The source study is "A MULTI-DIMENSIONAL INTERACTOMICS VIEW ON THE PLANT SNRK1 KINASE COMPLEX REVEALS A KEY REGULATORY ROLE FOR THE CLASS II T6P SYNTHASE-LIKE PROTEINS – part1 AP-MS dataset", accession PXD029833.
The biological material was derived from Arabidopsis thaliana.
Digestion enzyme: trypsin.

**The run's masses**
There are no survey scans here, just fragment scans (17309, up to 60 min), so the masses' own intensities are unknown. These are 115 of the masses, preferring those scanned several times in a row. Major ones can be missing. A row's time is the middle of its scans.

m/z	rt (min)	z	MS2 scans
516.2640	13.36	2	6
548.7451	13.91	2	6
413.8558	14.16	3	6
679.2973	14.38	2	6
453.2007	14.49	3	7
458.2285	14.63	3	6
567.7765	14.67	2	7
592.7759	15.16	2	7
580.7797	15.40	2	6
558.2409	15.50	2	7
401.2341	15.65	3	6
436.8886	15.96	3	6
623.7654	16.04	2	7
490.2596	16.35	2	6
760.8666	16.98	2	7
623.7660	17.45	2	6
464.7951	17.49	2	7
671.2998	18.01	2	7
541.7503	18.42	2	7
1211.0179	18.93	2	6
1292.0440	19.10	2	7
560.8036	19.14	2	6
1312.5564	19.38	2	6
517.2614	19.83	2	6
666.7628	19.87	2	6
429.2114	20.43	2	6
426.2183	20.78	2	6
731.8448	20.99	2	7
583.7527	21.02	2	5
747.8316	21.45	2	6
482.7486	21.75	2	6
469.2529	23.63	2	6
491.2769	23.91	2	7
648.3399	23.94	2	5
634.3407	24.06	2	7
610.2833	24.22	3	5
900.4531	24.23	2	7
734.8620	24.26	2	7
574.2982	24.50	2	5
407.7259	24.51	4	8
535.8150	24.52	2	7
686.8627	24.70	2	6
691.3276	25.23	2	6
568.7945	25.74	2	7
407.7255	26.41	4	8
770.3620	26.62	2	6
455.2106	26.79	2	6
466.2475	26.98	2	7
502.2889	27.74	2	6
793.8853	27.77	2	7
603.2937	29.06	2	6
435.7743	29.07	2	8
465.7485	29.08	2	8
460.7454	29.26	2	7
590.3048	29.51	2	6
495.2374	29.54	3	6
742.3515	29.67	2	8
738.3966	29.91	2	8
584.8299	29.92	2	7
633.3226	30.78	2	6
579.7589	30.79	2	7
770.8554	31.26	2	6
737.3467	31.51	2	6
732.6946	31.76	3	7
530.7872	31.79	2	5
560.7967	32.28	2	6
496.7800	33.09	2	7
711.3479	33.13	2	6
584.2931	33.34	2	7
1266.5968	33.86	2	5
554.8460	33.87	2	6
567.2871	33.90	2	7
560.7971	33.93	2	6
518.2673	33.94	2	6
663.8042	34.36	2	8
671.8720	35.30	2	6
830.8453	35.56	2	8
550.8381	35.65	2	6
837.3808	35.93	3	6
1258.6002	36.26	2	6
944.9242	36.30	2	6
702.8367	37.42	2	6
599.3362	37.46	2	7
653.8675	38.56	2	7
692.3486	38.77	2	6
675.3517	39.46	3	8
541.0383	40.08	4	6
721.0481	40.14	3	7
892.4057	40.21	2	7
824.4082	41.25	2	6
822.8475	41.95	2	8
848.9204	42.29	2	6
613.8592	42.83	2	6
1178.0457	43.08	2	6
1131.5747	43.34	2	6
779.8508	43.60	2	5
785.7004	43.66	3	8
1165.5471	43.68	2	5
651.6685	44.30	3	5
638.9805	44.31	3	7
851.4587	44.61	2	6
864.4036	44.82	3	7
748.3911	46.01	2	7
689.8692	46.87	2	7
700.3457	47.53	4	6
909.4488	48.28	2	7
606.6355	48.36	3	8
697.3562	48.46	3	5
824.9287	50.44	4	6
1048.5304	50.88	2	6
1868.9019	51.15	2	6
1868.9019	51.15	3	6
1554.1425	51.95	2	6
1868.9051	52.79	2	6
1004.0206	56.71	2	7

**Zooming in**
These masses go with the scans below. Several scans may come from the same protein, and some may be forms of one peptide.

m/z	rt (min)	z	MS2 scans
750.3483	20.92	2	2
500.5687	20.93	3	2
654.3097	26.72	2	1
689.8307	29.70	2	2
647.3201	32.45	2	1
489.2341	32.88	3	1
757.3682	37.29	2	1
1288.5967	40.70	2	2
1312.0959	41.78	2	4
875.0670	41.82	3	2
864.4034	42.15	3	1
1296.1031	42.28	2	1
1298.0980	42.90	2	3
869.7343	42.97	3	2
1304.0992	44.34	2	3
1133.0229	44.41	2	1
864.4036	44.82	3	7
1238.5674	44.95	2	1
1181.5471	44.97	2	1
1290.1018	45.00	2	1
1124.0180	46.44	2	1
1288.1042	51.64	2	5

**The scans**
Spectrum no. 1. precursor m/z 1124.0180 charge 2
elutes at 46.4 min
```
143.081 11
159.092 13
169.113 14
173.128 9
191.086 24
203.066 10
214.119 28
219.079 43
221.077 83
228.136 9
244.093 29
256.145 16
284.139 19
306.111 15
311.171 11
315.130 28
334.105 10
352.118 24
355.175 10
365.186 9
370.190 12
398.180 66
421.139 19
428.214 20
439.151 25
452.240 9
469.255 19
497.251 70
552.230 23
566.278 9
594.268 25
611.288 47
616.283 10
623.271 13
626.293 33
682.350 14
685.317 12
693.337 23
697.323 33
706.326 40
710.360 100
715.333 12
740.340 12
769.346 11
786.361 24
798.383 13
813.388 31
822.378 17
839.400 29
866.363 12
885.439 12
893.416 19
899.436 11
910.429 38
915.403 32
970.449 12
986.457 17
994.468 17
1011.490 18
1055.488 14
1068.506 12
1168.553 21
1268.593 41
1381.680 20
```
Peak labels: y2 +SD = 221.077, y3 +M = 352.118, y4 +S = 439.151, y5 +L = 552.230, y6 +A = 623.271, y8 +NE = 866.363, b2 +VN = 214.119, b3 +P = 311.171, b4 +W = 497.251, b5 +N = 611.288, b6 +V = 710.360, b7 +E = 839.400, b8 +A = 910.429, b9 +T = 1011.490, b10 +G = 1068.506, b12 +EA = 1268.593, b13 +L = 1381.680, y2-H2O = 203.066, y3-H2O = 334.105, y4-H2O = 421.139, b5-NH3 = 594.268, b6-NH3 = 693.337, b7-NH3 = 822.378, b8-NH3 = 893.416, b9-NH3 = 994.468, a4 = 469.255, internal SM-CO = 191.086, internal SM = 219.079, internal LN = 228.136, internal NE = 244.093, internal PW-CO = 256.145, internal PW = 284.139, internal SMS = 306.111, internal NEA = 315.130, internal NPW = 398.180, internal EALN = 428.214, internal PWNVE = 626.293, imm W = 159.092
Best candidate: VNPWNVEATGEALNEALSMSD
Confidence: 99%
Alternatives: none found
Protein: Probable alpha,alpha-trehalose-phosphate synthase [UDP-forming] 7 (TPS7, Q9LMI0)

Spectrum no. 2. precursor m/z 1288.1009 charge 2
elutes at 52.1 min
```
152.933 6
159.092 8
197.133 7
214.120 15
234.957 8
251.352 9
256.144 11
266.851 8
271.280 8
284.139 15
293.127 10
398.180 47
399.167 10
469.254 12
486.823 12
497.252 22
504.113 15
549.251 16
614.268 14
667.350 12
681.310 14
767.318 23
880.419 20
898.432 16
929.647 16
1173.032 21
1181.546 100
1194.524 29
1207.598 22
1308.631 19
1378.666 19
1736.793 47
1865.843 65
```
Relative to scan 1, this peptide measures about 328.17 Da heavier. Recurring here: that scan's b2 and b4. Shifted by that mass: scan 1's y2 to 549.251 (y5 here), y4 to 767.318 (y7 here), y8 to 1194.524 (y11 here).
Peak labels: y5 = 549.251, y7 +SM = 767.318, y8 +L = 880.419, y11 +NEA = 1194.524, y13 +AL = 1378.666, y17 = 1736.793, y18 +E = 1865.843, y22++ = 1181.546, b2 +VN = 214.120, b4 +PW = 497.252, y13-NH3++ = 681.310, y22-NH3++ = 1173.032, a4 = 469.254, internal PW-CO = 256.144, internal PW = 284.139, internal NPW = 398.180, imm W = 159.092
Best candidate: VNPWNVEATGEALNEALSMSDAEK
Confidence: 90%
Alternatives: none found
Protein: Probable alpha,alpha-trehalose-phosphate synthase [UDP-forming] 7 (TPS7, Q9LMI0)

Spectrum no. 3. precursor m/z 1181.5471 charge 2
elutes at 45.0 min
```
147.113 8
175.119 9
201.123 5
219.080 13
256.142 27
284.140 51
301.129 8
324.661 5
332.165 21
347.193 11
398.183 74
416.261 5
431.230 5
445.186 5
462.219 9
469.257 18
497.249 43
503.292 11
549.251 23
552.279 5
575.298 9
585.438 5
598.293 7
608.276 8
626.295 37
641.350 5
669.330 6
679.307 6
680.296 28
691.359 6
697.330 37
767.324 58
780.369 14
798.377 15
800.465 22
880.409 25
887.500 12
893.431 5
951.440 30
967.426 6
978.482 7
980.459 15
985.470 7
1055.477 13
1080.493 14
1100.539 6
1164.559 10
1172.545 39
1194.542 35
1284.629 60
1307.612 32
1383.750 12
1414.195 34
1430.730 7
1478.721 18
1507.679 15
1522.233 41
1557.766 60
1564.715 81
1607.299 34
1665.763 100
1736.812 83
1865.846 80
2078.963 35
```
Compared with scan 2, the neutral mass is about 213.11 Da lighter. Recurring here: scan 2's y5, y7, y8, y17 and y18. Moved by the same mass: scan 2's b4 to 284.140 (b2 here).
Peak labels: y1 +K = 147.113, y3 +AE = 347.193, y4 +D = 462.219, y5 +S = 549.251, y6 +M = 680.296, y7 +S = 767.324, y8 +L = 880.409, y9 +A = 951.440, y10 +E = 1080.493, y12 +LN = 1307.612, y15 +GEA = 1564.715, y16 +T = 1665.763, y17 +A = 1736.812, y18 +E = 1865.846, y20 +NV = 2078.963, b2 +PW = 284.140, b3 +N = 398.183, b4 +V = 497.249, b5 +E = 626.295, b6 +A = 697.330, b7 +T = 798.377, b10 +GEA = 1055.477, b7-H2O = 780.369, a2 = 256.142, a4 = 469.257, precursor-H2O++ = 1172.545, internal LS = 201.123, internal SM = 219.080, internal WN = 301.129, internal LSM = 332.165
Best candidate: PWNVEATGEALNEALSMSDAEK
Confidence: 99%
Alternatives: none found
Protein: Probable alpha,alpha-trehalose-phosphate synthase [UDP-forming] 7 (TPS7, Q9LMI0)

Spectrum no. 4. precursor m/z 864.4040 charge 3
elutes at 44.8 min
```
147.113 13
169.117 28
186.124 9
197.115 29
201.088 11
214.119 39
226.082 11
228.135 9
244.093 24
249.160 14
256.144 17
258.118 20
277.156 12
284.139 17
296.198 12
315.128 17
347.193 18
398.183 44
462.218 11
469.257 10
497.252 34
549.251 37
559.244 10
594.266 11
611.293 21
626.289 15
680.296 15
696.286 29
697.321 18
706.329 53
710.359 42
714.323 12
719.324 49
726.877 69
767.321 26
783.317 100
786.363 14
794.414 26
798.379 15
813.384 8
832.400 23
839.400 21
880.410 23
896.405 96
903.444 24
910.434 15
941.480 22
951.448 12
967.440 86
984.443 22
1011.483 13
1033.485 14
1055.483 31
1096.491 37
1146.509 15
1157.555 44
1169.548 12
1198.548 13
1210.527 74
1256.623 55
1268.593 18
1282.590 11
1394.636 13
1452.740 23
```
Against scan 2, this peptide measures about 16.00 Da heavier. The peaks in common include that scan's b2, b4 and y5. Moved by the same mass: that scan's y7 to 783.317, y8 to 896.405, y11 to 1210.527.
Peak labels: y1 +K = 147.113, y3 +AE = 347.193, y4 +D = 462.218, y5 +S = 549.251, y6 +M[Oxidation] = 696.286, y7 +S = 783.317, y8 +L = 896.405, y9 +A = 967.440, y10 +E = 1096.491, y11 +N = 1210.527, y13 +AL = 1394.636, b2 +VN = 214.119, b4 +PW = 497.252, b5 +N = 611.293, b6 +V = 710.359, b7 +E = 839.400, b8 +A = 910.434, b9 +T = 1011.483, b12 +GEA = 1268.593, y7-CH4SO = 719.324, y8-CH4SO = 832.400, y9-CH4SO = 903.444, b5-NH3 = 594.266, a2 = 186.124, a4 = 469.257, internal EA = 201.088, internal NE-H2O = 226.082, internal LN = 228.135, internal NE = 244.093, internal PW-CO = 256.144, internal PW = 284.139, internal NEA = 315.128, internal NPW = 398.183, internal PWNVE = 626.289
Best candidate: VNPWNVEATGEALNEALSM[Oxidation]SDAEK
Confidence: 99%
Alternatives: none found
Protein: Probable alpha,alpha-trehalose-phosphate synthase [UDP-forming] 7 (TPS7, Q9LMI0)

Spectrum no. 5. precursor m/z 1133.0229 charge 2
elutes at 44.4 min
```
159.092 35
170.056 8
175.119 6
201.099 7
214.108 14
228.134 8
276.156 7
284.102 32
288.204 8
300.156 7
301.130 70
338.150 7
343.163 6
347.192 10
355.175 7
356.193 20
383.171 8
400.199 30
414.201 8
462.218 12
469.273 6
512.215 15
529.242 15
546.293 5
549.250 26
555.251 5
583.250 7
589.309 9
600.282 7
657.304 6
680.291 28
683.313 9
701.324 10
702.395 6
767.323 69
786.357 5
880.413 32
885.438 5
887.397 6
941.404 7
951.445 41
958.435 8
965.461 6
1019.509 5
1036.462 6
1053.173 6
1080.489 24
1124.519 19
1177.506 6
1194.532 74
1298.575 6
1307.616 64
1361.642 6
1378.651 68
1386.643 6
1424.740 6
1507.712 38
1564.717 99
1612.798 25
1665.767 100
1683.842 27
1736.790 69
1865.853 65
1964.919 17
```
Relative to scan 3, this peptide measures about 97.05 Da lighter. The peaks in common include that scan's y8, y9, y10, y12, y15, y16, y17 and y18. Shifted by that mass: scan 3's b3 to 301.130 (b2 here), b4 to 400.199 (b3 here), b5 to 529.242 (b4 here), b6 to 600.282 (b5 here), b7 to 701.324 (b6 here).
Peak labels: y2 +EK = 276.156, y3 +A = 347.192, y4 +D = 462.218, y5 +S = 549.250, y6 +M = 680.291, y7 +S = 767.323, y8 +L = 880.413, y9 +A = 951.445, y10 +E = 1080.489, y11 +N = 1194.532, y12 +L = 1307.616, y13 +A = 1378.651, y14 +E = 1507.712, y15 +G = 1564.717, y16 +T = 1665.767, y17 +A = 1736.790, y18 +E = 1865.853, y19 +V = 1964.919, b2 +WN = 301.130, b3 +V = 400.199, b4 +E = 529.242, b5 +A = 600.282, b6 +T = 701.324, b8 +GE = 887.397, b9 +A = 958.435, y11-NH3 = 1177.506, y13-NH3 = 1361.642, b2-NH3 = 284.102, b3-NH3 = 383.171, b4-NH3 = 512.215, b5-NH3 = 583.250, b6-H2O = 683.313, b9-NH3 = 941.404, precursor-NH3++ = 1124.519, internal LN = 228.134, internal VEA = 300.156, internal NVE = 343.163, internal NVEA = 414.201, imm W = 159.092
Best candidate: WNVEATGEALNEALSMSDAEK
Confidence: 99%
Alternatives: none found
Protein: Probable alpha,alpha-trehalose-phosphate synthase [UDP-forming] 7 (TPS7, Q9LMI0)

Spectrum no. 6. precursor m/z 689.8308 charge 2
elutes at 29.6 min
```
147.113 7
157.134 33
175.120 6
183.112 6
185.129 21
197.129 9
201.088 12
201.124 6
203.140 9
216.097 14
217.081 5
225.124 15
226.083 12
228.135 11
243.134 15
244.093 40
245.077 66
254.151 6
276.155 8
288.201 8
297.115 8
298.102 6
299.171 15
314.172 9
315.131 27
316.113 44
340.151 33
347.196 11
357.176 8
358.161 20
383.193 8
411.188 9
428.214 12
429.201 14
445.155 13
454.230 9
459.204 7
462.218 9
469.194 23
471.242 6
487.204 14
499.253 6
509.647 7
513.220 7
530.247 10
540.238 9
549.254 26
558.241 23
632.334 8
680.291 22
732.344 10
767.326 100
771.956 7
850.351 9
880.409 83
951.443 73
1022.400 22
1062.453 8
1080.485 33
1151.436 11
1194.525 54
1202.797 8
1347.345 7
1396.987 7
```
Against scan 5, this peptide measures about 886.38 Da lighter. Shared peaks include that scan's y4, y5, y6, y7, y8, y9, y10 and y11.
Peak labels: y1 +K = 147.113, y2 +E = 276.155, y3 +A = 347.196, y4 +D = 462.218, y5 +S = 549.254, y6 +M = 680.291, y7 +S = 767.326, y8 +L = 880.409, y9 +A = 951.443, y10 +E = 1080.485, y11 +N = 1194.525, b2 +AL = 185.129, b3 +N = 299.171, b4 +E = 428.214, b5 +A = 499.253, b4-NH3 = 411.188, a2 = 157.134, internal LS-H2O = 183.112, internal EA = 201.088, internal LS = 201.124, internal NE-CO = 216.097, internal NE-H2O = 226.083, internal LN = 228.135, internal NE = 244.093, internal DAE-H2O = 298.102, internal EAL = 314.172, internal NEA = 315.131, internal DAE = 316.113, internal LNE = 357.176
Best candidate: ALNEALSMSDAEK
Confidence: 99%
Alternatives: none found
Protein: Probable alpha,alpha-trehalose-phosphate synthase [UDP-forming] 7 (TPS7, Q9LMI0)

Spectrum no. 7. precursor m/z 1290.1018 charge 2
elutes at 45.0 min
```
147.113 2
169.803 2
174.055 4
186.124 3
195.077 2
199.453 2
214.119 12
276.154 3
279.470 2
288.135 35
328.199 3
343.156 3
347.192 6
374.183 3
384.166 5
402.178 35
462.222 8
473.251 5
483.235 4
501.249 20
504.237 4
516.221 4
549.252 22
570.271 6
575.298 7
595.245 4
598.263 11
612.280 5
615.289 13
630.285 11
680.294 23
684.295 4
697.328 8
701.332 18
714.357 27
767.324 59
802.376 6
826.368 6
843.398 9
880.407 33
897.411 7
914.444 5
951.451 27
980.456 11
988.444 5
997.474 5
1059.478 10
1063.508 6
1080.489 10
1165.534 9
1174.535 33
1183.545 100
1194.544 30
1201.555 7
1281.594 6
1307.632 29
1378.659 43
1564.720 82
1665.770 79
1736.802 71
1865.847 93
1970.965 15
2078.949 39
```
Compared with scan 2, the neutral mass is about 4.00 Da heavier. The peaks in common include scan 2's b2, y5, y7, y8, y11, y13, y17 and y18. Shifted by that mass, divided by the ion's charge: that scan's b4 to 501.249, y22++ to 1183.545.
Peak labels: y1 +K = 147.113, y2 +E = 276.154, y3 +A = 347.192, y4 +D = 462.222, y5 +S = 549.252, y6 +M = 680.294, y7 +S = 767.324, y8 +L = 880.407, y9 +A = 951.451, y10 +E = 1080.489, y11 +N = 1194.544, y12 +L = 1307.632, y13 +A = 1378.659, y15 +GE = 1564.720, y16 +T = 1665.770, y17 +A = 1736.802, y18 +E = 1865.847, y20 +NV = 2078.949, y22++ +PW[Trp->Kynurenin] = 1183.545, b2 +VN = 214.119, b4 +PW[Trp->Kynurenin] = 501.249, b5 +N = 615.289, b6 +V = 714.357, b7 +E = 843.398, b8 +A = 914.444, b11 +TGE = 1201.555, y22-H2O++ = 1174.535, b4-H2O = 483.235, b5-NH3 = 598.263, b6-NH3 = 697.328, b7-NH3 = 826.368, b8-NH3 = 897.411, b9-H2O = 997.474, a2 = 186.124, a4 = 473.251, precursor-NH3++ = 1281.594, internal PW[Trp->Kynurenin] = 288.135, internal NPW[Trp->Kynurenin] = 402.178, internal NPW[Trp->Kynurenin]N = 516.221, internal PW[Trp->Kynurenin]NVE = 630.285, internal PW[Trp->Kynurenin]NVEA = 701.332
Best candidate: VNPW[Trp->Kynurenin]NVEATGEALNEALSMSDAEK
Confidence: 90%
Alternatives: none found
Protein: Probable alpha,alpha-trehalose-phosphate synthase [UDP-forming] 7 (TPS7, Q9LMI0)

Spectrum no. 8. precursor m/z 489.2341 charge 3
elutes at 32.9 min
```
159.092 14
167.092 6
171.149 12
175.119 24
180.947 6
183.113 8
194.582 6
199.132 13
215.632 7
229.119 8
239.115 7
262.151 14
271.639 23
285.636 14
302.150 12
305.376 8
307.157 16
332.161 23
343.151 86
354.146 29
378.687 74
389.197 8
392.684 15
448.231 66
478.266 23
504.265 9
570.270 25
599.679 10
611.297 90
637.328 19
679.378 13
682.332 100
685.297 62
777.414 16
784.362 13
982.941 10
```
Peak labels: y1 +R = 175.119, y2 +S = 262.151, y3 +W = 448.231, y4 +Y = 611.297, y5 +A = 682.332, b6 = 685.297, b6++ = 343.151, b7 +V = 784.362, b7++ = 392.684, b3-H2O = 332.161, b5-H2O = 570.270, b5-H2O++ = 285.636, internal TH = 239.115, imm W = 159.092
Best candidate: YVSTHD[Dehydrated]VAYWSR
Confidence: 50%
Alternatives: YVS[Dehydrated]THDVAYWSR [30%]; YVST[Dehydrated]HDVAYWSR [10%]
Protein: Probable alpha,alpha-trehalose-phosphate synthase [UDP-forming] 7 (TPS7, Q9LMI0)

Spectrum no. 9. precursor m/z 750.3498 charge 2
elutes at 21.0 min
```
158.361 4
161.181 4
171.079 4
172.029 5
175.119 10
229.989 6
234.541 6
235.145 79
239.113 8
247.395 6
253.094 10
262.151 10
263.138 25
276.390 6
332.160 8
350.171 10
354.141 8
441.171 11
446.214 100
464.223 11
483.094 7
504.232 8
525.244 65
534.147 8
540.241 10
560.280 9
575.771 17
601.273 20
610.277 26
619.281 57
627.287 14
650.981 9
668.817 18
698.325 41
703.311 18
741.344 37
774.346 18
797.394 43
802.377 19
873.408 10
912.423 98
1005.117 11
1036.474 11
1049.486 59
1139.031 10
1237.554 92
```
Peak labels: y1 +R = 175.119, y2 +S = 262.151, y3 +W[Oxidation] = 464.223, y4 +Y = 627.287, y5 +A = 698.325, y6 +V = 797.394, y7 +D = 912.423, y8 +H = 1049.486, y8++ = 525.244, y9++ +T = 575.771, y10 +S = 1237.554, y10++ = 619.281, y11++ +V = 668.817, b2 +YV = 263.138, b3 +S = 350.171, b6 +THD = 703.311, b7 +V = 802.377, b8 +A = 873.408, b9 +Y = 1036.474, y3-H2O = 446.214, y10-H2O++ = 610.277, b3-H2O = 332.160, a2 = 235.145, precursor-H2O++ = 741.344, internal TH = 239.113, internal HD = 253.094, internal THD = 354.141, internal STHD = 441.171
Best candidate: YVSTHDVAYW[Oxidation]SR
Confidence: 90%
Alternatives: none found
Protein: Probable alpha,alpha-trehalose-phosphate synthase [UDP-forming] 7 (TPS7, Q9LMI0)

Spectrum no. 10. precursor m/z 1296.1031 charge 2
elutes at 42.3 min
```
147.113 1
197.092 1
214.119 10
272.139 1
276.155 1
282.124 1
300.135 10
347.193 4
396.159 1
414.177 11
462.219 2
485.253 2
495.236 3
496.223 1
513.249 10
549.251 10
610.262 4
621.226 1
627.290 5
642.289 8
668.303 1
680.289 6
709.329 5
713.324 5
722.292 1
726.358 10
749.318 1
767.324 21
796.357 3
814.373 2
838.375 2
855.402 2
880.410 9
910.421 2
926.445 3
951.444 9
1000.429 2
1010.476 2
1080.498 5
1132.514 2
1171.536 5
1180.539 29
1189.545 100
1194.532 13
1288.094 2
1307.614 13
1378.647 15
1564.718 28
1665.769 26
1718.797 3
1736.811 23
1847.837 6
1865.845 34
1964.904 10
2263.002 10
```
The same neutral mass as scan 4, at another charge, but 3 min earlier. A modification may sit on another residue here, which would move the fragments between the two sites. Recurring here: that scan's b2, y1, y3, y4 and y5.
Peak labels: y1 +K = 147.113, y2 +E = 276.155, y3 +A = 347.193, y4 +D = 462.219, y5 +S = 549.251, y6 +M = 680.289, y7 +S = 767.324, y8 +L = 880.410, y9 +A = 951.444, y10 +E = 1080.498, y11 +N = 1194.532, y12 +L = 1307.614, y13 +A = 1378.647, y15 +GE = 1564.718, y16 +T = 1665.769, y17 +A = 1736.811, y18 +E = 1865.845, y19 +V = 1964.904, y22++ +PW[Oxidation]N = 1189.545, b2 +VN = 214.119, b4 +PW[Oxidation] = 513.249, b5 +N = 627.290, b6 +V = 726.358, b7 +E = 855.402, b8 +A = 926.445, y7-H2O = 749.318, y17-H2O = 1718.797, y18-H2O = 1847.837, y21-H2O = 2263.002, y21-NH3++ = 1132.514, y22-H2O++ = 1180.539, b2-NH3 = 197.092, b4-H2O = 495.236, b4-NH3 = 496.223, b5-NH3 = 610.262, b6-NH3 = 709.329, b7-NH3 = 838.375, a4 = 485.253, internal PW[Oxidation]-CO = 272.139, internal PW[Oxidation] = 300.135, internal NPW[Oxidation] = 414.177, internal PW[Oxidation]NVE = 642.289, internal PW[Oxidation]NVEA = 713.324
Best candidate: VNPW[Oxidation]NVEATGEALNEALSMSDAEK
Confidence: 70%
Alternatives: VNP[Oxidation]WNVEATGEALNEALSMSDAEK [5%]
Protein: Probable alpha,alpha-trehalose-phosphate synthase [UDP-forming] 7 (TPS7, Q9LMI0), if the peptide is right

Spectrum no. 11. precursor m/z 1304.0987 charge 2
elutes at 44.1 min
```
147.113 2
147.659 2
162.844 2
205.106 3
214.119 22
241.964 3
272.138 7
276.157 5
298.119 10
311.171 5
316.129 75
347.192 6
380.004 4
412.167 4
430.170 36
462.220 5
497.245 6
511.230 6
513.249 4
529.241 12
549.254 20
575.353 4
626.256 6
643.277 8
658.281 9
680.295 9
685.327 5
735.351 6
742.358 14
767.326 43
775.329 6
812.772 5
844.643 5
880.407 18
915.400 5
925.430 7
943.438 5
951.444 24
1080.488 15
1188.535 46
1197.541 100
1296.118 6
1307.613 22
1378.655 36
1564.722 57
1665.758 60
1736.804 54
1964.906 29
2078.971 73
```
Compared with scan 2, the neutral mass is about 32.00 Da heavier. The peaks in common include that scan's b2, y5, y7, y8, y13 and y17. Shifted by that mass, divided by the ion's charge: scan 2's b4 to 529.241, y22++ to 1197.541.
Peak labels: y1 +K = 147.113, y2 +E = 276.157, y3 +A = 347.192, y4 +D = 462.220, y5 +S = 549.254, y6 +M = 680.295, y7 +S = 767.326, y8 +L = 880.407, y9 +A = 951.444, y10 +E = 1080.488, y12 +LN = 1307.613, y13 +A = 1378.655, y15 +GE = 1564.722, y16 +T = 1665.758, y17 +A = 1736.804, y19 +VE = 1964.906, y20 +N = 2078.971, y22++ +PW[Dioxidation] = 1197.541, b2 +VN = 214.119, b3 +P = 311.171, b4 +W[Dioxidation] = 529.241, b5 +N = 643.277, b6 +V = 742.358, y22-H2O++ = 1188.535, b4-H2O = 511.230, b5-NH3 = 626.256, internal PW[Dioxidation] = 316.129, internal NPW[Dioxidation] = 430.170, internal PW[Dioxidation]NVE = 658.281
Best candidate: VNPW[Dioxidation]NVEATGEALNEALSMSDAEK
Confidence: 90%
Alternatives: none found
Protein: Probable alpha,alpha-trehalose-phosphate synthase [UDP-forming] 7 (TPS7, Q9LMI0)

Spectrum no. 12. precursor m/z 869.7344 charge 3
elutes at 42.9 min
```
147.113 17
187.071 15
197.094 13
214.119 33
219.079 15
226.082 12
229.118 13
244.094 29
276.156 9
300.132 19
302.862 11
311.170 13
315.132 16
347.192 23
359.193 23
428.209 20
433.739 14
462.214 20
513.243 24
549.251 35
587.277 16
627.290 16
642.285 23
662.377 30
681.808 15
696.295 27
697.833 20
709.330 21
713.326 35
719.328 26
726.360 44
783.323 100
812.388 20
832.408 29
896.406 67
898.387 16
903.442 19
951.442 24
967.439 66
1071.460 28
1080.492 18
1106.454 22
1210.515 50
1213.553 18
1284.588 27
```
Against scan 4, the neutral mass is about 15.99 Da heavier. The peaks in common include scan 4's y3, y4, y5, y6, y7, y8, y9 and y11. Moved by the same mass: that scan's b4 to 513.243, b5 to 627.290, b6 to 726.360, b12 to 1284.588.
Peak labels: y1 +K = 147.113, y2 +E = 276.156, y3 +A = 347.192, y4 +D = 462.214, y5 +S = 549.251, y6 +M[Oxidation] = 696.295, y7 +S = 783.323, y8 +L = 896.406, y9 +A = 967.439, y11 +NE = 1210.515, y13++ +AL = 697.833, b2 +VN = 214.119, b3 +P = 311.170, b4 +W[Oxidation] = 513.243, b5 +N = 627.290, b6 +V = 726.360, b11 = 1213.553, b12 +A = 1284.588, y8-CH4SO = 832.408, y9-CH4SO = 903.442, b2-NH3 = 197.094, b6-NH3 = 709.330, internal GE = 187.071, internal NE-H2O = 226.082, internal VE = 229.118, internal NE = 244.094, internal PW[Oxidation] = 300.132, internal NEA = 315.132, internal PW[Oxidation]NVE = 642.285, internal PW[Oxidation]NVEA = 713.326
Best candidate: VNPW[Oxidation]NVEATGEALNEALSM[Oxidation]SDAEK
Confidence: 70%
Alternatives: none found
Protein: Probable alpha,alpha-trehalose-phosphate synthase [UDP-forming] 7 (TPS7, Q9LMI0), if the peptide is right

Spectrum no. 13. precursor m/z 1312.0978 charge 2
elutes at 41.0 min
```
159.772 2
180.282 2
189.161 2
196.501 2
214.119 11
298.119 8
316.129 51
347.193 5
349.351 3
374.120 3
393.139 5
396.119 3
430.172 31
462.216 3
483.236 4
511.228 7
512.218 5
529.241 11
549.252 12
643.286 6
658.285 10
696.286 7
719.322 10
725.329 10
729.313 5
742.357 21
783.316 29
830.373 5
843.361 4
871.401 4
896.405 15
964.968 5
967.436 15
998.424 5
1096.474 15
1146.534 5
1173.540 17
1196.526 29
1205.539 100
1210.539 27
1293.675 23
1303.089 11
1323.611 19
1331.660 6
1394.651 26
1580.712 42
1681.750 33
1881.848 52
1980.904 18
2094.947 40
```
Relative to scan 11, the neutral mass is about 16.00 Da heavier. Shared peaks include scan 11's b2, b4, b5, b6, y3, y4 and y5. Moved by the same mass: that scan's y6 to 696.286, y7 to 783.316, y8 to 896.405, y9 to 967.436, y10 to 1096.474.
Peak labels: y3 +AEK = 347.193, y4 +D = 462.216, y5 +S = 549.252, y6 +M[Oxidation] = 696.286, y7 +S = 783.316, y8 +L = 896.405, y9 +A = 967.436, y10 +E = 1096.474, y11 +N = 1210.539, y12 +L = 1323.611, y13 +A = 1394.651, y15 +GE = 1580.712, y16 +T = 1681.750, y18 +EA = 1881.848, y19 +V = 1980.904, y20 +N = 2094.947, y22++ +PW[Dioxidation] = 1205.539, b2 +VN = 214.119, b4 +PW[Dioxidation] = 529.241, b5 +N = 643.286, b6 +V = 742.357, b7 +E = 871.401, y7-CH4SO = 719.322, y11-CH4SO = 1146.534, y22-CH4SO++ = 1173.540, y22-H2O++ = 1196.526, b4-H2O = 511.228, b4-NH3 = 512.218, b6-NH3 = 725.329, precursor-H2O++ = 1303.089, internal PW[Dioxidation] = 316.129, internal NPW[Dioxidation] = 430.172, internal PW[Dioxidation]NVE = 658.285
Best candidate: VNPW[Dioxidation]NVEATGEALNEALSM[Oxidation]SDAEK
Confidence: 90%
Alternatives: none found
Protein: Probable alpha,alpha-trehalose-phosphate synthase [UDP-forming] 7 (TPS7, Q9LMI0)

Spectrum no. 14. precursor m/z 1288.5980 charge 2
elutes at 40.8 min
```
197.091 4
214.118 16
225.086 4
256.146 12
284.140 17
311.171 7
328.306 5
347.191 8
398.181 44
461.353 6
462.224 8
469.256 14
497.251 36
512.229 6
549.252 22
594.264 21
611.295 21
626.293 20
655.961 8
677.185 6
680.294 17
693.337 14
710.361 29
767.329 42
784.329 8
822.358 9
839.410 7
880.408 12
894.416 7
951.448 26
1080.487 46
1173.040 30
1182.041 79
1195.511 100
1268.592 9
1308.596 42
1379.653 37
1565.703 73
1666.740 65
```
Against scan 2, this peptide measures about 0.99 Da heavier. Shared peaks include scan 2's b2, b4, y5, y7 and y8. Shifted by that mass, divided by the ion's charge: scan 2's y11 to 1195.511, y13 to 1379.653, y22++ to 1182.041.
Peak labels: y3 +AEK = 347.191, y4 +D = 462.224, y5 +S = 549.252, y6 +M = 680.294, y7 +S = 767.329, y8 +L = 880.408, y9 +A = 951.448, y10 +E = 1080.487, y11 +N[Deamidated] = 1195.511, y12 +L = 1308.596, y13 +A = 1379.653, y15 +GE = 1565.703, y16 +T = 1666.740, y22++ = 1182.041, b2 +VN = 214.118, b3 +P = 311.171, b4 +W = 497.251, b5 +N = 611.295, b6 +V = 710.361, b7 +E = 839.410, b12 = 1268.592, y22-H2O++ = 1173.040, b2-NH3 = 197.091, b5-NH3 = 594.264, b6-NH3 = 693.337, a4 = 469.256, internal PW-CO = 256.146, internal PW = 284.140, internal NPW = 398.181, internal NPWN = 512.229, internal PWNVE = 626.293
Best candidate: VNPWNVEATGEALN[Deamidated]EALSMSDAEK
Confidence: 99%
Alternatives: none found
Protein: Probable alpha,alpha-trehalose-phosphate synthase [UDP-forming] 7 (TPS7, Q9LMI0)

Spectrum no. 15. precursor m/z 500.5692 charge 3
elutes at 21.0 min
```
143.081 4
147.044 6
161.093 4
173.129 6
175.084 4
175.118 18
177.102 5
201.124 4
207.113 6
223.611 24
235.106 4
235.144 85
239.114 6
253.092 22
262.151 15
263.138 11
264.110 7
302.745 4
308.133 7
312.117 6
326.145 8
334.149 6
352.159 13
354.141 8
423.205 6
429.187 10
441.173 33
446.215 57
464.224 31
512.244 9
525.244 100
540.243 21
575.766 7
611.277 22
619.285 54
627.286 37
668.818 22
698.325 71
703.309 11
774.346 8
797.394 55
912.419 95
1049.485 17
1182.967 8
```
The same neutral mass as scan 9, in a different charge state and at about the same time. Shared peaks include that scan's y5, y6, y7, y8, y8++, y9++, y10++ and y11++.
Peak labels: y1 +R = 175.118, y2 +S = 262.151, y3 +W[Oxidation] = 464.224, y4 +Y = 627.286, y5 +A = 698.325, y6 +V = 797.394, y7 +D = 912.419, y8 +H = 1049.485, y8++ = 525.244, y9++ +T = 575.766, y10++ +S = 619.285, y11++ +V = 668.818, b2 +YV = 263.138, b6 = 703.309, b6++ = 352.159, y3-H2O = 446.215, y3-H2O++ = 223.611, a2 = 235.144, internal AY-CO = 207.113, internal AY = 235.106, internal TH = 239.114, internal HD = 253.092, internal STH-H2O = 308.133, internal STH = 326.145, internal THD = 354.141, internal STHD = 441.173
Best candidate: YVSTHDVAYW[Oxidation]SR
Confidence: 90%
Alternatives: none found
Protein: Probable alpha,alpha-trehalose-phosphate synthase [UDP-forming] 7 (TPS7, Q9LMI0)

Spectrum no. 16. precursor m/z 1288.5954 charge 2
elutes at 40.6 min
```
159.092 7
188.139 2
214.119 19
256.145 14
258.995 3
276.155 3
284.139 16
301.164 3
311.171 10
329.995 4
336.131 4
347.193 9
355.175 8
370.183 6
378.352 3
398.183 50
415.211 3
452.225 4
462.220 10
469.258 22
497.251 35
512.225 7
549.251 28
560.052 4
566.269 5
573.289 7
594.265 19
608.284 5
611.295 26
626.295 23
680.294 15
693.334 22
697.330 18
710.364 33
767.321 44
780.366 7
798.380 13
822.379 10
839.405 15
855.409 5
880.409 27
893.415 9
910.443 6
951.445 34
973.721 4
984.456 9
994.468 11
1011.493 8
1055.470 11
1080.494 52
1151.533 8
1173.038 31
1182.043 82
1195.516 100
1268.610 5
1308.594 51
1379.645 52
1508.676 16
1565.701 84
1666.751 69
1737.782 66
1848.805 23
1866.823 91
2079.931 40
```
Same precursor as scan 14 and at about the same time. The peaks in common include that scan's y9, y10, y11, y12, y13, y15, y16 and y22++.
Peak labels: y2 +EK = 276.155, y3 +A = 347.193, y4 +D = 462.220, y5 +S = 549.251, y6 +M = 680.294, y7 +S = 767.321, y8 +L = 880.409, y9 +A = 951.445, y10 +E = 1080.494, y11 +N[Deamidated] = 1195.516, y12 +L = 1308.594, y13 +A = 1379.645, y14 +E = 1508.676, y15 +G = 1565.701, y16 +T = 1666.751, y17 +A = 1737.782, y18 +E = 1866.823, y20 +NV = 2079.931, y22++ +PW = 1182.043, b2 +VN = 214.119, b3 +P = 311.171, b4 +W = 497.251, b5 +N = 611.295, b6 +V = 710.364, b7 +E = 839.405, b8 +A = 910.443, b9 +T = 1011.493, y18-H2O = 1848.805, y22-H2O++ = 1173.038, b5-NH3 = 594.265, b6-NH3 = 693.334, b7-NH3 = 822.379, b8-NH3 = 893.415, b9-NH3 = 994.468, a4 = 469.258, internal PW-CO = 256.145, internal PW = 284.139, internal NPW = 398.183, internal NPWN = 512.225, internal PWNVE = 626.295, internal PWNVEA = 697.330, imm W = 159.092
Best candidate: VNPWNVEATGEALN[Deamidated]EALSMSDAEK
Confidence: 99%
Alternatives: none found
Protein: Probable alpha,alpha-trehalose-phosphate synthase [UDP-forming] 7 (TPS7, Q9LMI0)

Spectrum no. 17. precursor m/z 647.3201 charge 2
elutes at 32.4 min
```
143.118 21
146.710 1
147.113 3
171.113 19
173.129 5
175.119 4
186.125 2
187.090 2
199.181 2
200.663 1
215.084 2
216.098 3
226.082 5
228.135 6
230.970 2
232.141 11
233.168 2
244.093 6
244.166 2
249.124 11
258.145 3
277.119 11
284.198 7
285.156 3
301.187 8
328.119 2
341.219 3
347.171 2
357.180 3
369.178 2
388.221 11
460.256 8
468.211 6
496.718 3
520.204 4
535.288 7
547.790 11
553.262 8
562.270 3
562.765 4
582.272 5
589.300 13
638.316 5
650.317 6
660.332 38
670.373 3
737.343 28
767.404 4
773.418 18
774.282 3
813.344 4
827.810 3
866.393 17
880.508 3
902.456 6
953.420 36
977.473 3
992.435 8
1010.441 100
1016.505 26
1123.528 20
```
Peak labels: y1 +K = 147.113, y2 +P = 244.166, y3 +G = 301.187, y4 +S = 388.221, y5 +F = 535.288, y6 +D = 650.317, y7 +S = 737.343, y7++ = 369.178, y8 +E = 866.393, y9 +S = 953.420, y10 +G = 1010.441, y11 +L = 1123.528, y11++ = 562.270, b2 +GL = 171.113, b3 +L = 284.198, b4 +G = 341.219, y9-H2O++ = 468.211, y10-H2O = 992.435, y10-H2O++ = 496.718, y11-H2O++ = 553.262, a2 = 143.118, precursor-H2O++ = 638.316, internal LGS = 258.145
Best candidate: GLLGSESDFSGPK
Confidence: 99%
Alternatives: none found
Protein: Probable alpha,alpha-trehalose-phosphate synthase [UDP-forming] 7 (TPS7, Q9LMI0)

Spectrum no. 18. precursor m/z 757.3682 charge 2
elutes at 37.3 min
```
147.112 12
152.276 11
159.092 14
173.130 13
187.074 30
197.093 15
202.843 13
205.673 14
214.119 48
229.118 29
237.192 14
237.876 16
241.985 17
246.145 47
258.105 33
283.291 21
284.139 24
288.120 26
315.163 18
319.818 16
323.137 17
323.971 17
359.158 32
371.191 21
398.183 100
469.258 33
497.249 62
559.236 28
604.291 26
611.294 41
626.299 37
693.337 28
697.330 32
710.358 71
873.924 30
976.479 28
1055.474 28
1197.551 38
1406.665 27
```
Relative to scan 1, the neutral mass is about 733.30 Da lighter. Shared peaks include that scan's b2, b4, b5 and b6.
Peak labels: y2 +LN = 246.145, y6 = 604.291, b2 +VN = 214.119, b4 +PW = 497.249, b5 +N = 611.294, b6 +V = 710.358, b11 = 1197.551, y2-NH3 = 229.118, b2-NH3 = 197.093, b6-NH3 = 693.337, a4 = 469.258, internal TGE = 288.120, internal EATG = 359.158, internal GEAL = 371.191, internal NPW = 398.183, internal PWNVEA = 697.330, imm W = 159.092
Best candidate: VNPWNVEATGEALN
Confidence: 99%
Alternatives: none found
Protein: Probable alpha,alpha-trehalose-phosphate synthase [UDP-forming] 7 (TPS7, Q9LMI0)

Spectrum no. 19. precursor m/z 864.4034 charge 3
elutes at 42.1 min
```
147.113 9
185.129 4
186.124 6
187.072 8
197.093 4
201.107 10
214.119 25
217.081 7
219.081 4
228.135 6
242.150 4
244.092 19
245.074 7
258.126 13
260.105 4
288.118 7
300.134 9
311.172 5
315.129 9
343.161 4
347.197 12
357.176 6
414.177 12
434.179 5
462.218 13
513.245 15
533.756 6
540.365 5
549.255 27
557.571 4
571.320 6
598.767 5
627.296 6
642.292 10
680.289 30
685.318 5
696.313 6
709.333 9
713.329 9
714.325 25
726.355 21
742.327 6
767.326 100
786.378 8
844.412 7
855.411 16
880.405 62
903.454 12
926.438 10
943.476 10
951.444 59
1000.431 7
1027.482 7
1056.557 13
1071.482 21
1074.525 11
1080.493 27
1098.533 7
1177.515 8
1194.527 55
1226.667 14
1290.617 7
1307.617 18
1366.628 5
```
The same precursor as scan 4, but 3 min earlier. A modification may sit on another residue here, which would move the fragments between the two sites. The peaks in common include that scan's b2, y1, y3, y4 and y5.
Peak labels: y1 +K = 147.113, y3 +AE = 347.197, y4 +D = 462.218, y5 +S = 549.255, y6 +M = 680.289, y7 +S = 767.326, y8 +L = 880.405, y9 +A = 951.444, y10 +E = 1080.493, y11 +N = 1194.527, y12 +L = 1307.617, b2 +VN = 214.119, b3 +P = 311.172, b4 +W[Oxidation] = 513.245, b5 +N = 627.296, b6 +V = 726.355, b7 +E = 855.411, b8 +A = 926.438, b9 +T = 1027.482, y11-NH3 = 1177.515, b2-NH3 = 197.093, b6-NH3 = 709.333, a2 = 186.124, internal AL = 185.129, internal GE = 187.072, internal SM = 219.081, internal LN = 228.135, internal NE = 244.092, internal TGE = 288.118, internal PW[Oxidation] = 300.134, internal NEA = 315.129, internal NVE = 343.161, internal LNE = 357.176, internal NPW[Oxidation] = 414.177, internal PW[Oxidation]NVE = 642.292, internal PW[Oxidation]NVEA = 713.329
Best candidate: VNPW[Oxidation]NVEATGEALNEALSMSDAEK
Confidence: 75%
Alternatives: none found
Protein: Probable alpha,alpha-trehalose-phosphate synthase [UDP-forming] 7 (TPS7, Q9LMI0), if the peptide is right

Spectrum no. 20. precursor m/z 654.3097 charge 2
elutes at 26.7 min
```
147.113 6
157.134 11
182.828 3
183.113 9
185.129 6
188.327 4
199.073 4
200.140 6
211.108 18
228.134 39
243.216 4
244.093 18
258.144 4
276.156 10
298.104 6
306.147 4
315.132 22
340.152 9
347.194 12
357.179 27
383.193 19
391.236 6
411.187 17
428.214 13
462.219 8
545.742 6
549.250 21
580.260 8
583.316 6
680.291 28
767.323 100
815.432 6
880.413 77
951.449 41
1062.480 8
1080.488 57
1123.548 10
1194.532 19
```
Relative to scan 6, the neutral mass is about 71.04 Da lighter. Shared peaks include that scan's y4, y5, y6, y7, y8, y9, y10 and y11. Moved by the same mass: scan 6's b3 to 228.134 (b2 here), b4 to 357.179 (b3 here), b5 to 428.214 (b4 here).
Peak labels: y1 +K = 147.113, y2 +E = 276.156, y3 +A = 347.194, y4 +D = 462.219, y5 +S = 549.250, y6 +M = 680.291, y7 +S = 767.323, y8 +L = 880.413, y9 +A = 951.449, y10 +E = 1080.488, y11 +N = 1194.532, b2 +LN = 228.134, b3 +E = 357.179, b4 +A = 428.214, y2-H2O = 258.144, y10-H2O = 1062.480, b2-NH3 = 211.108, b3-NH3 = 340.152, b4-NH3 = 411.187, a2 = 200.140, internal AL-CO = 157.134, internal AL = 185.129, internal NE = 244.093, internal NEA = 315.132
Best candidate: LNEALSMSDAEK
Confidence: 99%
Alternatives: none found
Protein: Probable alpha,alpha-trehalose-phosphate synthase [UDP-forming] 7 (TPS7, Q9LMI0)

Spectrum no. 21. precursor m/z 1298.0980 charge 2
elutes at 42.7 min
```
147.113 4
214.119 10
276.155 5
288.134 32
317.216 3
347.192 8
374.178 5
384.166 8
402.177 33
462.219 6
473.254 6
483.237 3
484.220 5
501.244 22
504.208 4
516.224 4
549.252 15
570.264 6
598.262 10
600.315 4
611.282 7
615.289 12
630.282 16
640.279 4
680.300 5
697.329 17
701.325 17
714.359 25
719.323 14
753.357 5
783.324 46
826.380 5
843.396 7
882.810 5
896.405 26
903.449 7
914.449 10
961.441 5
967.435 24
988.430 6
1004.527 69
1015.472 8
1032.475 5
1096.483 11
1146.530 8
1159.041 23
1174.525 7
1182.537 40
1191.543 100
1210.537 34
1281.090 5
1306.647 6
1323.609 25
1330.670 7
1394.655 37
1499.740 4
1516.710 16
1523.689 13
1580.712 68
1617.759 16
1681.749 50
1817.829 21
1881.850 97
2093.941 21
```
Against scan 4, this peptide measures about 3.99 Da heavier. Shared peaks include that scan's y4, y5, y7, y8, y9, y10, y11 and y13. Shifted by that mass: scan 4's b4 to 501.244, b5 to 615.289, b6 to 714.359, b7 to 843.396, b9 to 1015.472.
Peak labels: y1 +K = 147.113, y2 +E = 276.155, y3 +A = 347.192, y4 +D = 462.219, y5 +S = 549.252, y7 +SM[Oxidation] = 783.324, y8 +L = 896.405, y9 +A = 967.435, y10 +E = 1096.483, y11 +N = 1210.537, y12 +L = 1323.609, y13 +A = 1394.655, y14 +E = 1523.689, y15 +G = 1580.712, y16 +T = 1681.749, y18 +EA = 1881.850, y22++ = 1191.543, b2 +VN = 214.119, b4 +PW[Trp->Kynurenin] = 501.244, b5 +N = 615.289, b6 +V = 714.359, b7 +E = 843.396, b8 +A = 914.449, b9 +T = 1015.472, y7-CH4SO = 719.323, y11-CH4SO = 1146.530, y15-CH4SO = 1516.710, y16-CH4SO = 1617.759, y18-CH4SO = 1817.829, y22-H2O++ = 1182.537, b4-H2O = 483.237, b4-NH3 = 484.220, b5-NH3 = 598.262, b6-NH3 = 697.329, b7-NH3 = 826.380, a4 = 473.254, internal PW[Trp->Kynurenin] = 288.134, internal NPW[Trp->Kynurenin] = 402.177, internal NPW[Trp->Kynurenin]N = 516.224, internal PW[Trp->Kynurenin]NVEA = 701.325
Best candidate: VNPW[Trp->Kynurenin]NVEATGEALNEALSM[Oxidation]SDAEK
Confidence: 90%
Alternatives: none found
Protein: Probable alpha,alpha-trehalose-phosphate synthase [UDP-forming] 7 (TPS7, Q9LMI0)

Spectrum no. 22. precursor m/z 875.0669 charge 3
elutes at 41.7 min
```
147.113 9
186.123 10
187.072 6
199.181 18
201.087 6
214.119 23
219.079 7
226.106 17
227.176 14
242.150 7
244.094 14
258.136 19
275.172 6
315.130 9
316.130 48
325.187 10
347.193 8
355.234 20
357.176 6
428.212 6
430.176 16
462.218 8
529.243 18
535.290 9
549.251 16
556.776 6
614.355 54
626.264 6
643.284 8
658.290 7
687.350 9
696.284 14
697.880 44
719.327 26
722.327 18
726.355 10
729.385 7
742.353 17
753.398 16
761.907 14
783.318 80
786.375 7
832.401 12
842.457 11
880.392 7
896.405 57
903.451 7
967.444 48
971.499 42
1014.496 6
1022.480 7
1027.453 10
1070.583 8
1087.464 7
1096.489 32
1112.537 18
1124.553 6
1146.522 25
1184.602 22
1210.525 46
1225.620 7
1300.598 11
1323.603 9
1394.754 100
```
The same neutral mass as scan 13, in a different charge state. Shared peaks include scan 13's y5, y6, y7, y8, y9, y10, y11 and y12.
Peak labels: y1 +K = 147.113, y3 +AE = 347.193, y4 +D = 462.218, y5 +S = 549.251, y6 +M[Oxidation] = 696.284, y7 +S = 783.318, y8 +L = 896.405, y9 +A = 967.444, y10 +E = 1096.489, y11 +N = 1210.525, y12 +L = 1323.603, b2 +VN = 214.119, b4 +PW[Dioxidation] = 529.243, b5 +N = 643.284, b6 +V = 742.353, b12 = 1300.598, y7-CH4SO = 719.327, y8-CH4SO = 832.401, y11-CH4SO = 1146.522, b5-NH3 = 626.264, a2 = 186.123, internal NEA = 315.130, internal LNE = 357.176, internal EALN = 428.212, internal NPW[Dioxidation] = 430.176
Best candidate: VNPW[Dioxidation]NVEATGEALNEALSM[Oxidation]SDAEK
Confidence: 85%
Alternatives: none found
Protein: Probable alpha,alpha-trehalose-phosphate synthase [UDP-forming] 7 (TPS7, Q9LMI0)

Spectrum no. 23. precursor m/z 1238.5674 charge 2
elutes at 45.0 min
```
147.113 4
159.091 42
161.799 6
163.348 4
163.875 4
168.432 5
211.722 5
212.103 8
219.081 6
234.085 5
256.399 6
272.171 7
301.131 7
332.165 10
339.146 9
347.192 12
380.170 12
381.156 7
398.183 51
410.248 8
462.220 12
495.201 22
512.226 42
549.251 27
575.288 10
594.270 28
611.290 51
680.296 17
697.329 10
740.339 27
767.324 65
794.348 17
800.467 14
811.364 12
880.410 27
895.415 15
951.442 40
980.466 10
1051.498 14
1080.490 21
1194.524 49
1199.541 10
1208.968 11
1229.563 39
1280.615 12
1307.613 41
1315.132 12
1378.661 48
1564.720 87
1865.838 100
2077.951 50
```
Against scan 2, the neutral mass is about 99.07 Da lighter. Recurring here: scan 2's y5, y7, y8, y11, y13 and y18. Moved by the same mass: scan 2's b4 to 398.183 (b3 here).
Peak labels: y1 +K = 147.113, y3 +AE = 347.192, y4 +D = 462.220, y5 +S = 549.251, y6 +M = 680.296, y7 +S = 767.324, y8 +L = 880.410, y9 +A = 951.442, y10 +E = 1080.490, y11 +N = 1194.524, y12 +L = 1307.613, y13 +A = 1378.661, y15 +GE = 1564.720, y18 +EAT = 1865.838, b2 +NP = 212.103, b3 +W = 398.183, b4 +N = 512.226, b5 +V = 611.290, b6 +E = 740.339, b7 +A = 811.364, b3-H2O = 380.170, b3-NH3 = 381.156, b4-NH3 = 495.201, b5-NH3 = 594.270, b7-NH3 = 794.348, precursor-H2O++ = 1229.563, internal SM = 219.081, internal WN = 301.131, internal LSM = 332.165, internal PWNVEA = 697.329, imm W = 159.091
Best candidate: NPWNVEATGEALNEALSMSDAEK
Confidence: 99%
Alternatives: none found
Protein: Probable alpha,alpha-trehalose-phosphate synthase [UDP-forming] 7 (TPS7, Q9LMI0)

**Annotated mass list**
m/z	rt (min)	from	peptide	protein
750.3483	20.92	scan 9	YVSTHDVAYW[Oxidation]SR	TPS7
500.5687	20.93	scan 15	YVSTHDVAYW[Oxidation]SR	TPS7
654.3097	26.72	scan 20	LNEALSMSDAEK	TPS7
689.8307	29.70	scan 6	ALNEALSMSDAEK	TPS7
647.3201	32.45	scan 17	GLLGSESDFSGPK	TPS7
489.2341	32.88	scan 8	YVSTHD[Dehydrated]VAYWSR (site uncertain)	TPS7
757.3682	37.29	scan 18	VNPWNVEATGEALN	TPS7
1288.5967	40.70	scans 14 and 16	VNPWNVEATGEALN[Deamidated]EALSMSDAEK	TPS7
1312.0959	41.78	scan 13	VNPW[Dioxidation]NVEATGEALNEALSM[Oxidation]SDAEK	TPS7
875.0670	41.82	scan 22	VNPW[Dioxidation]NVEATGEALNEALSM[Oxidation]SDAEK	TPS7
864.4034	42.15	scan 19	VNPW[Oxidation]NVEATGEALNEALSMSDAEK (uncertain)	TPS7, if the peptide is right
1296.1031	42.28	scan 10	VNPW[Oxidation]NVEATGEALNEALSMSDAEK (uncertain)	TPS7, if the peptide is right
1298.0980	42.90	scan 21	VNPW[Trp->Kynurenin]NVEATGEALNEALSM[Oxidation]SDAEK	TPS7
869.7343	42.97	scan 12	VNPW[Oxidation]NVEATGEALNEALSM[Oxidation]SDAEK (uncertain)	TPS7, if the peptide is right
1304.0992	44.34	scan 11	VNPW[Dioxidation]NVEATGEALNEALSMSDAEK	TPS7
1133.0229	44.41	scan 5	WNVEATGEALNEALSMSDAEK	TPS7
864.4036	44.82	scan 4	VNPWNVEATGEALNEALSM[Oxidation]SDAEK	TPS7
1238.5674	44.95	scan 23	NPWNVEATGEALNEALSMSDAEK	TPS7
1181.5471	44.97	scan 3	PWNVEATGEALNEALSMSDAEK	TPS7
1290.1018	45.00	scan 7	VNPW[Trp->Kynurenin]NVEATGEALNEALSMSDAEK	TPS7
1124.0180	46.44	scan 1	VNPWNVEATGEALNEALSMSD	TPS7
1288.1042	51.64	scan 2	VNPWNVEATGEALNEALSMSDAEK	TPS7

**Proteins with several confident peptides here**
- Scans 1, 2, 3, 4, 5, 6, 7, 8, 9, 11, 13, 14, 15, 16, 17, 18, 20, 21, 22 and 23: 10 peptides of Probable alpha,alpha-trehalose-phosphate synthase [UDP-forming] 7 (TPS7, Q9LMI0). These scans cover residues 454-466, 488-511 and 521-532 of its 851 residues. Scans 10, 12 and 19 may belong here too.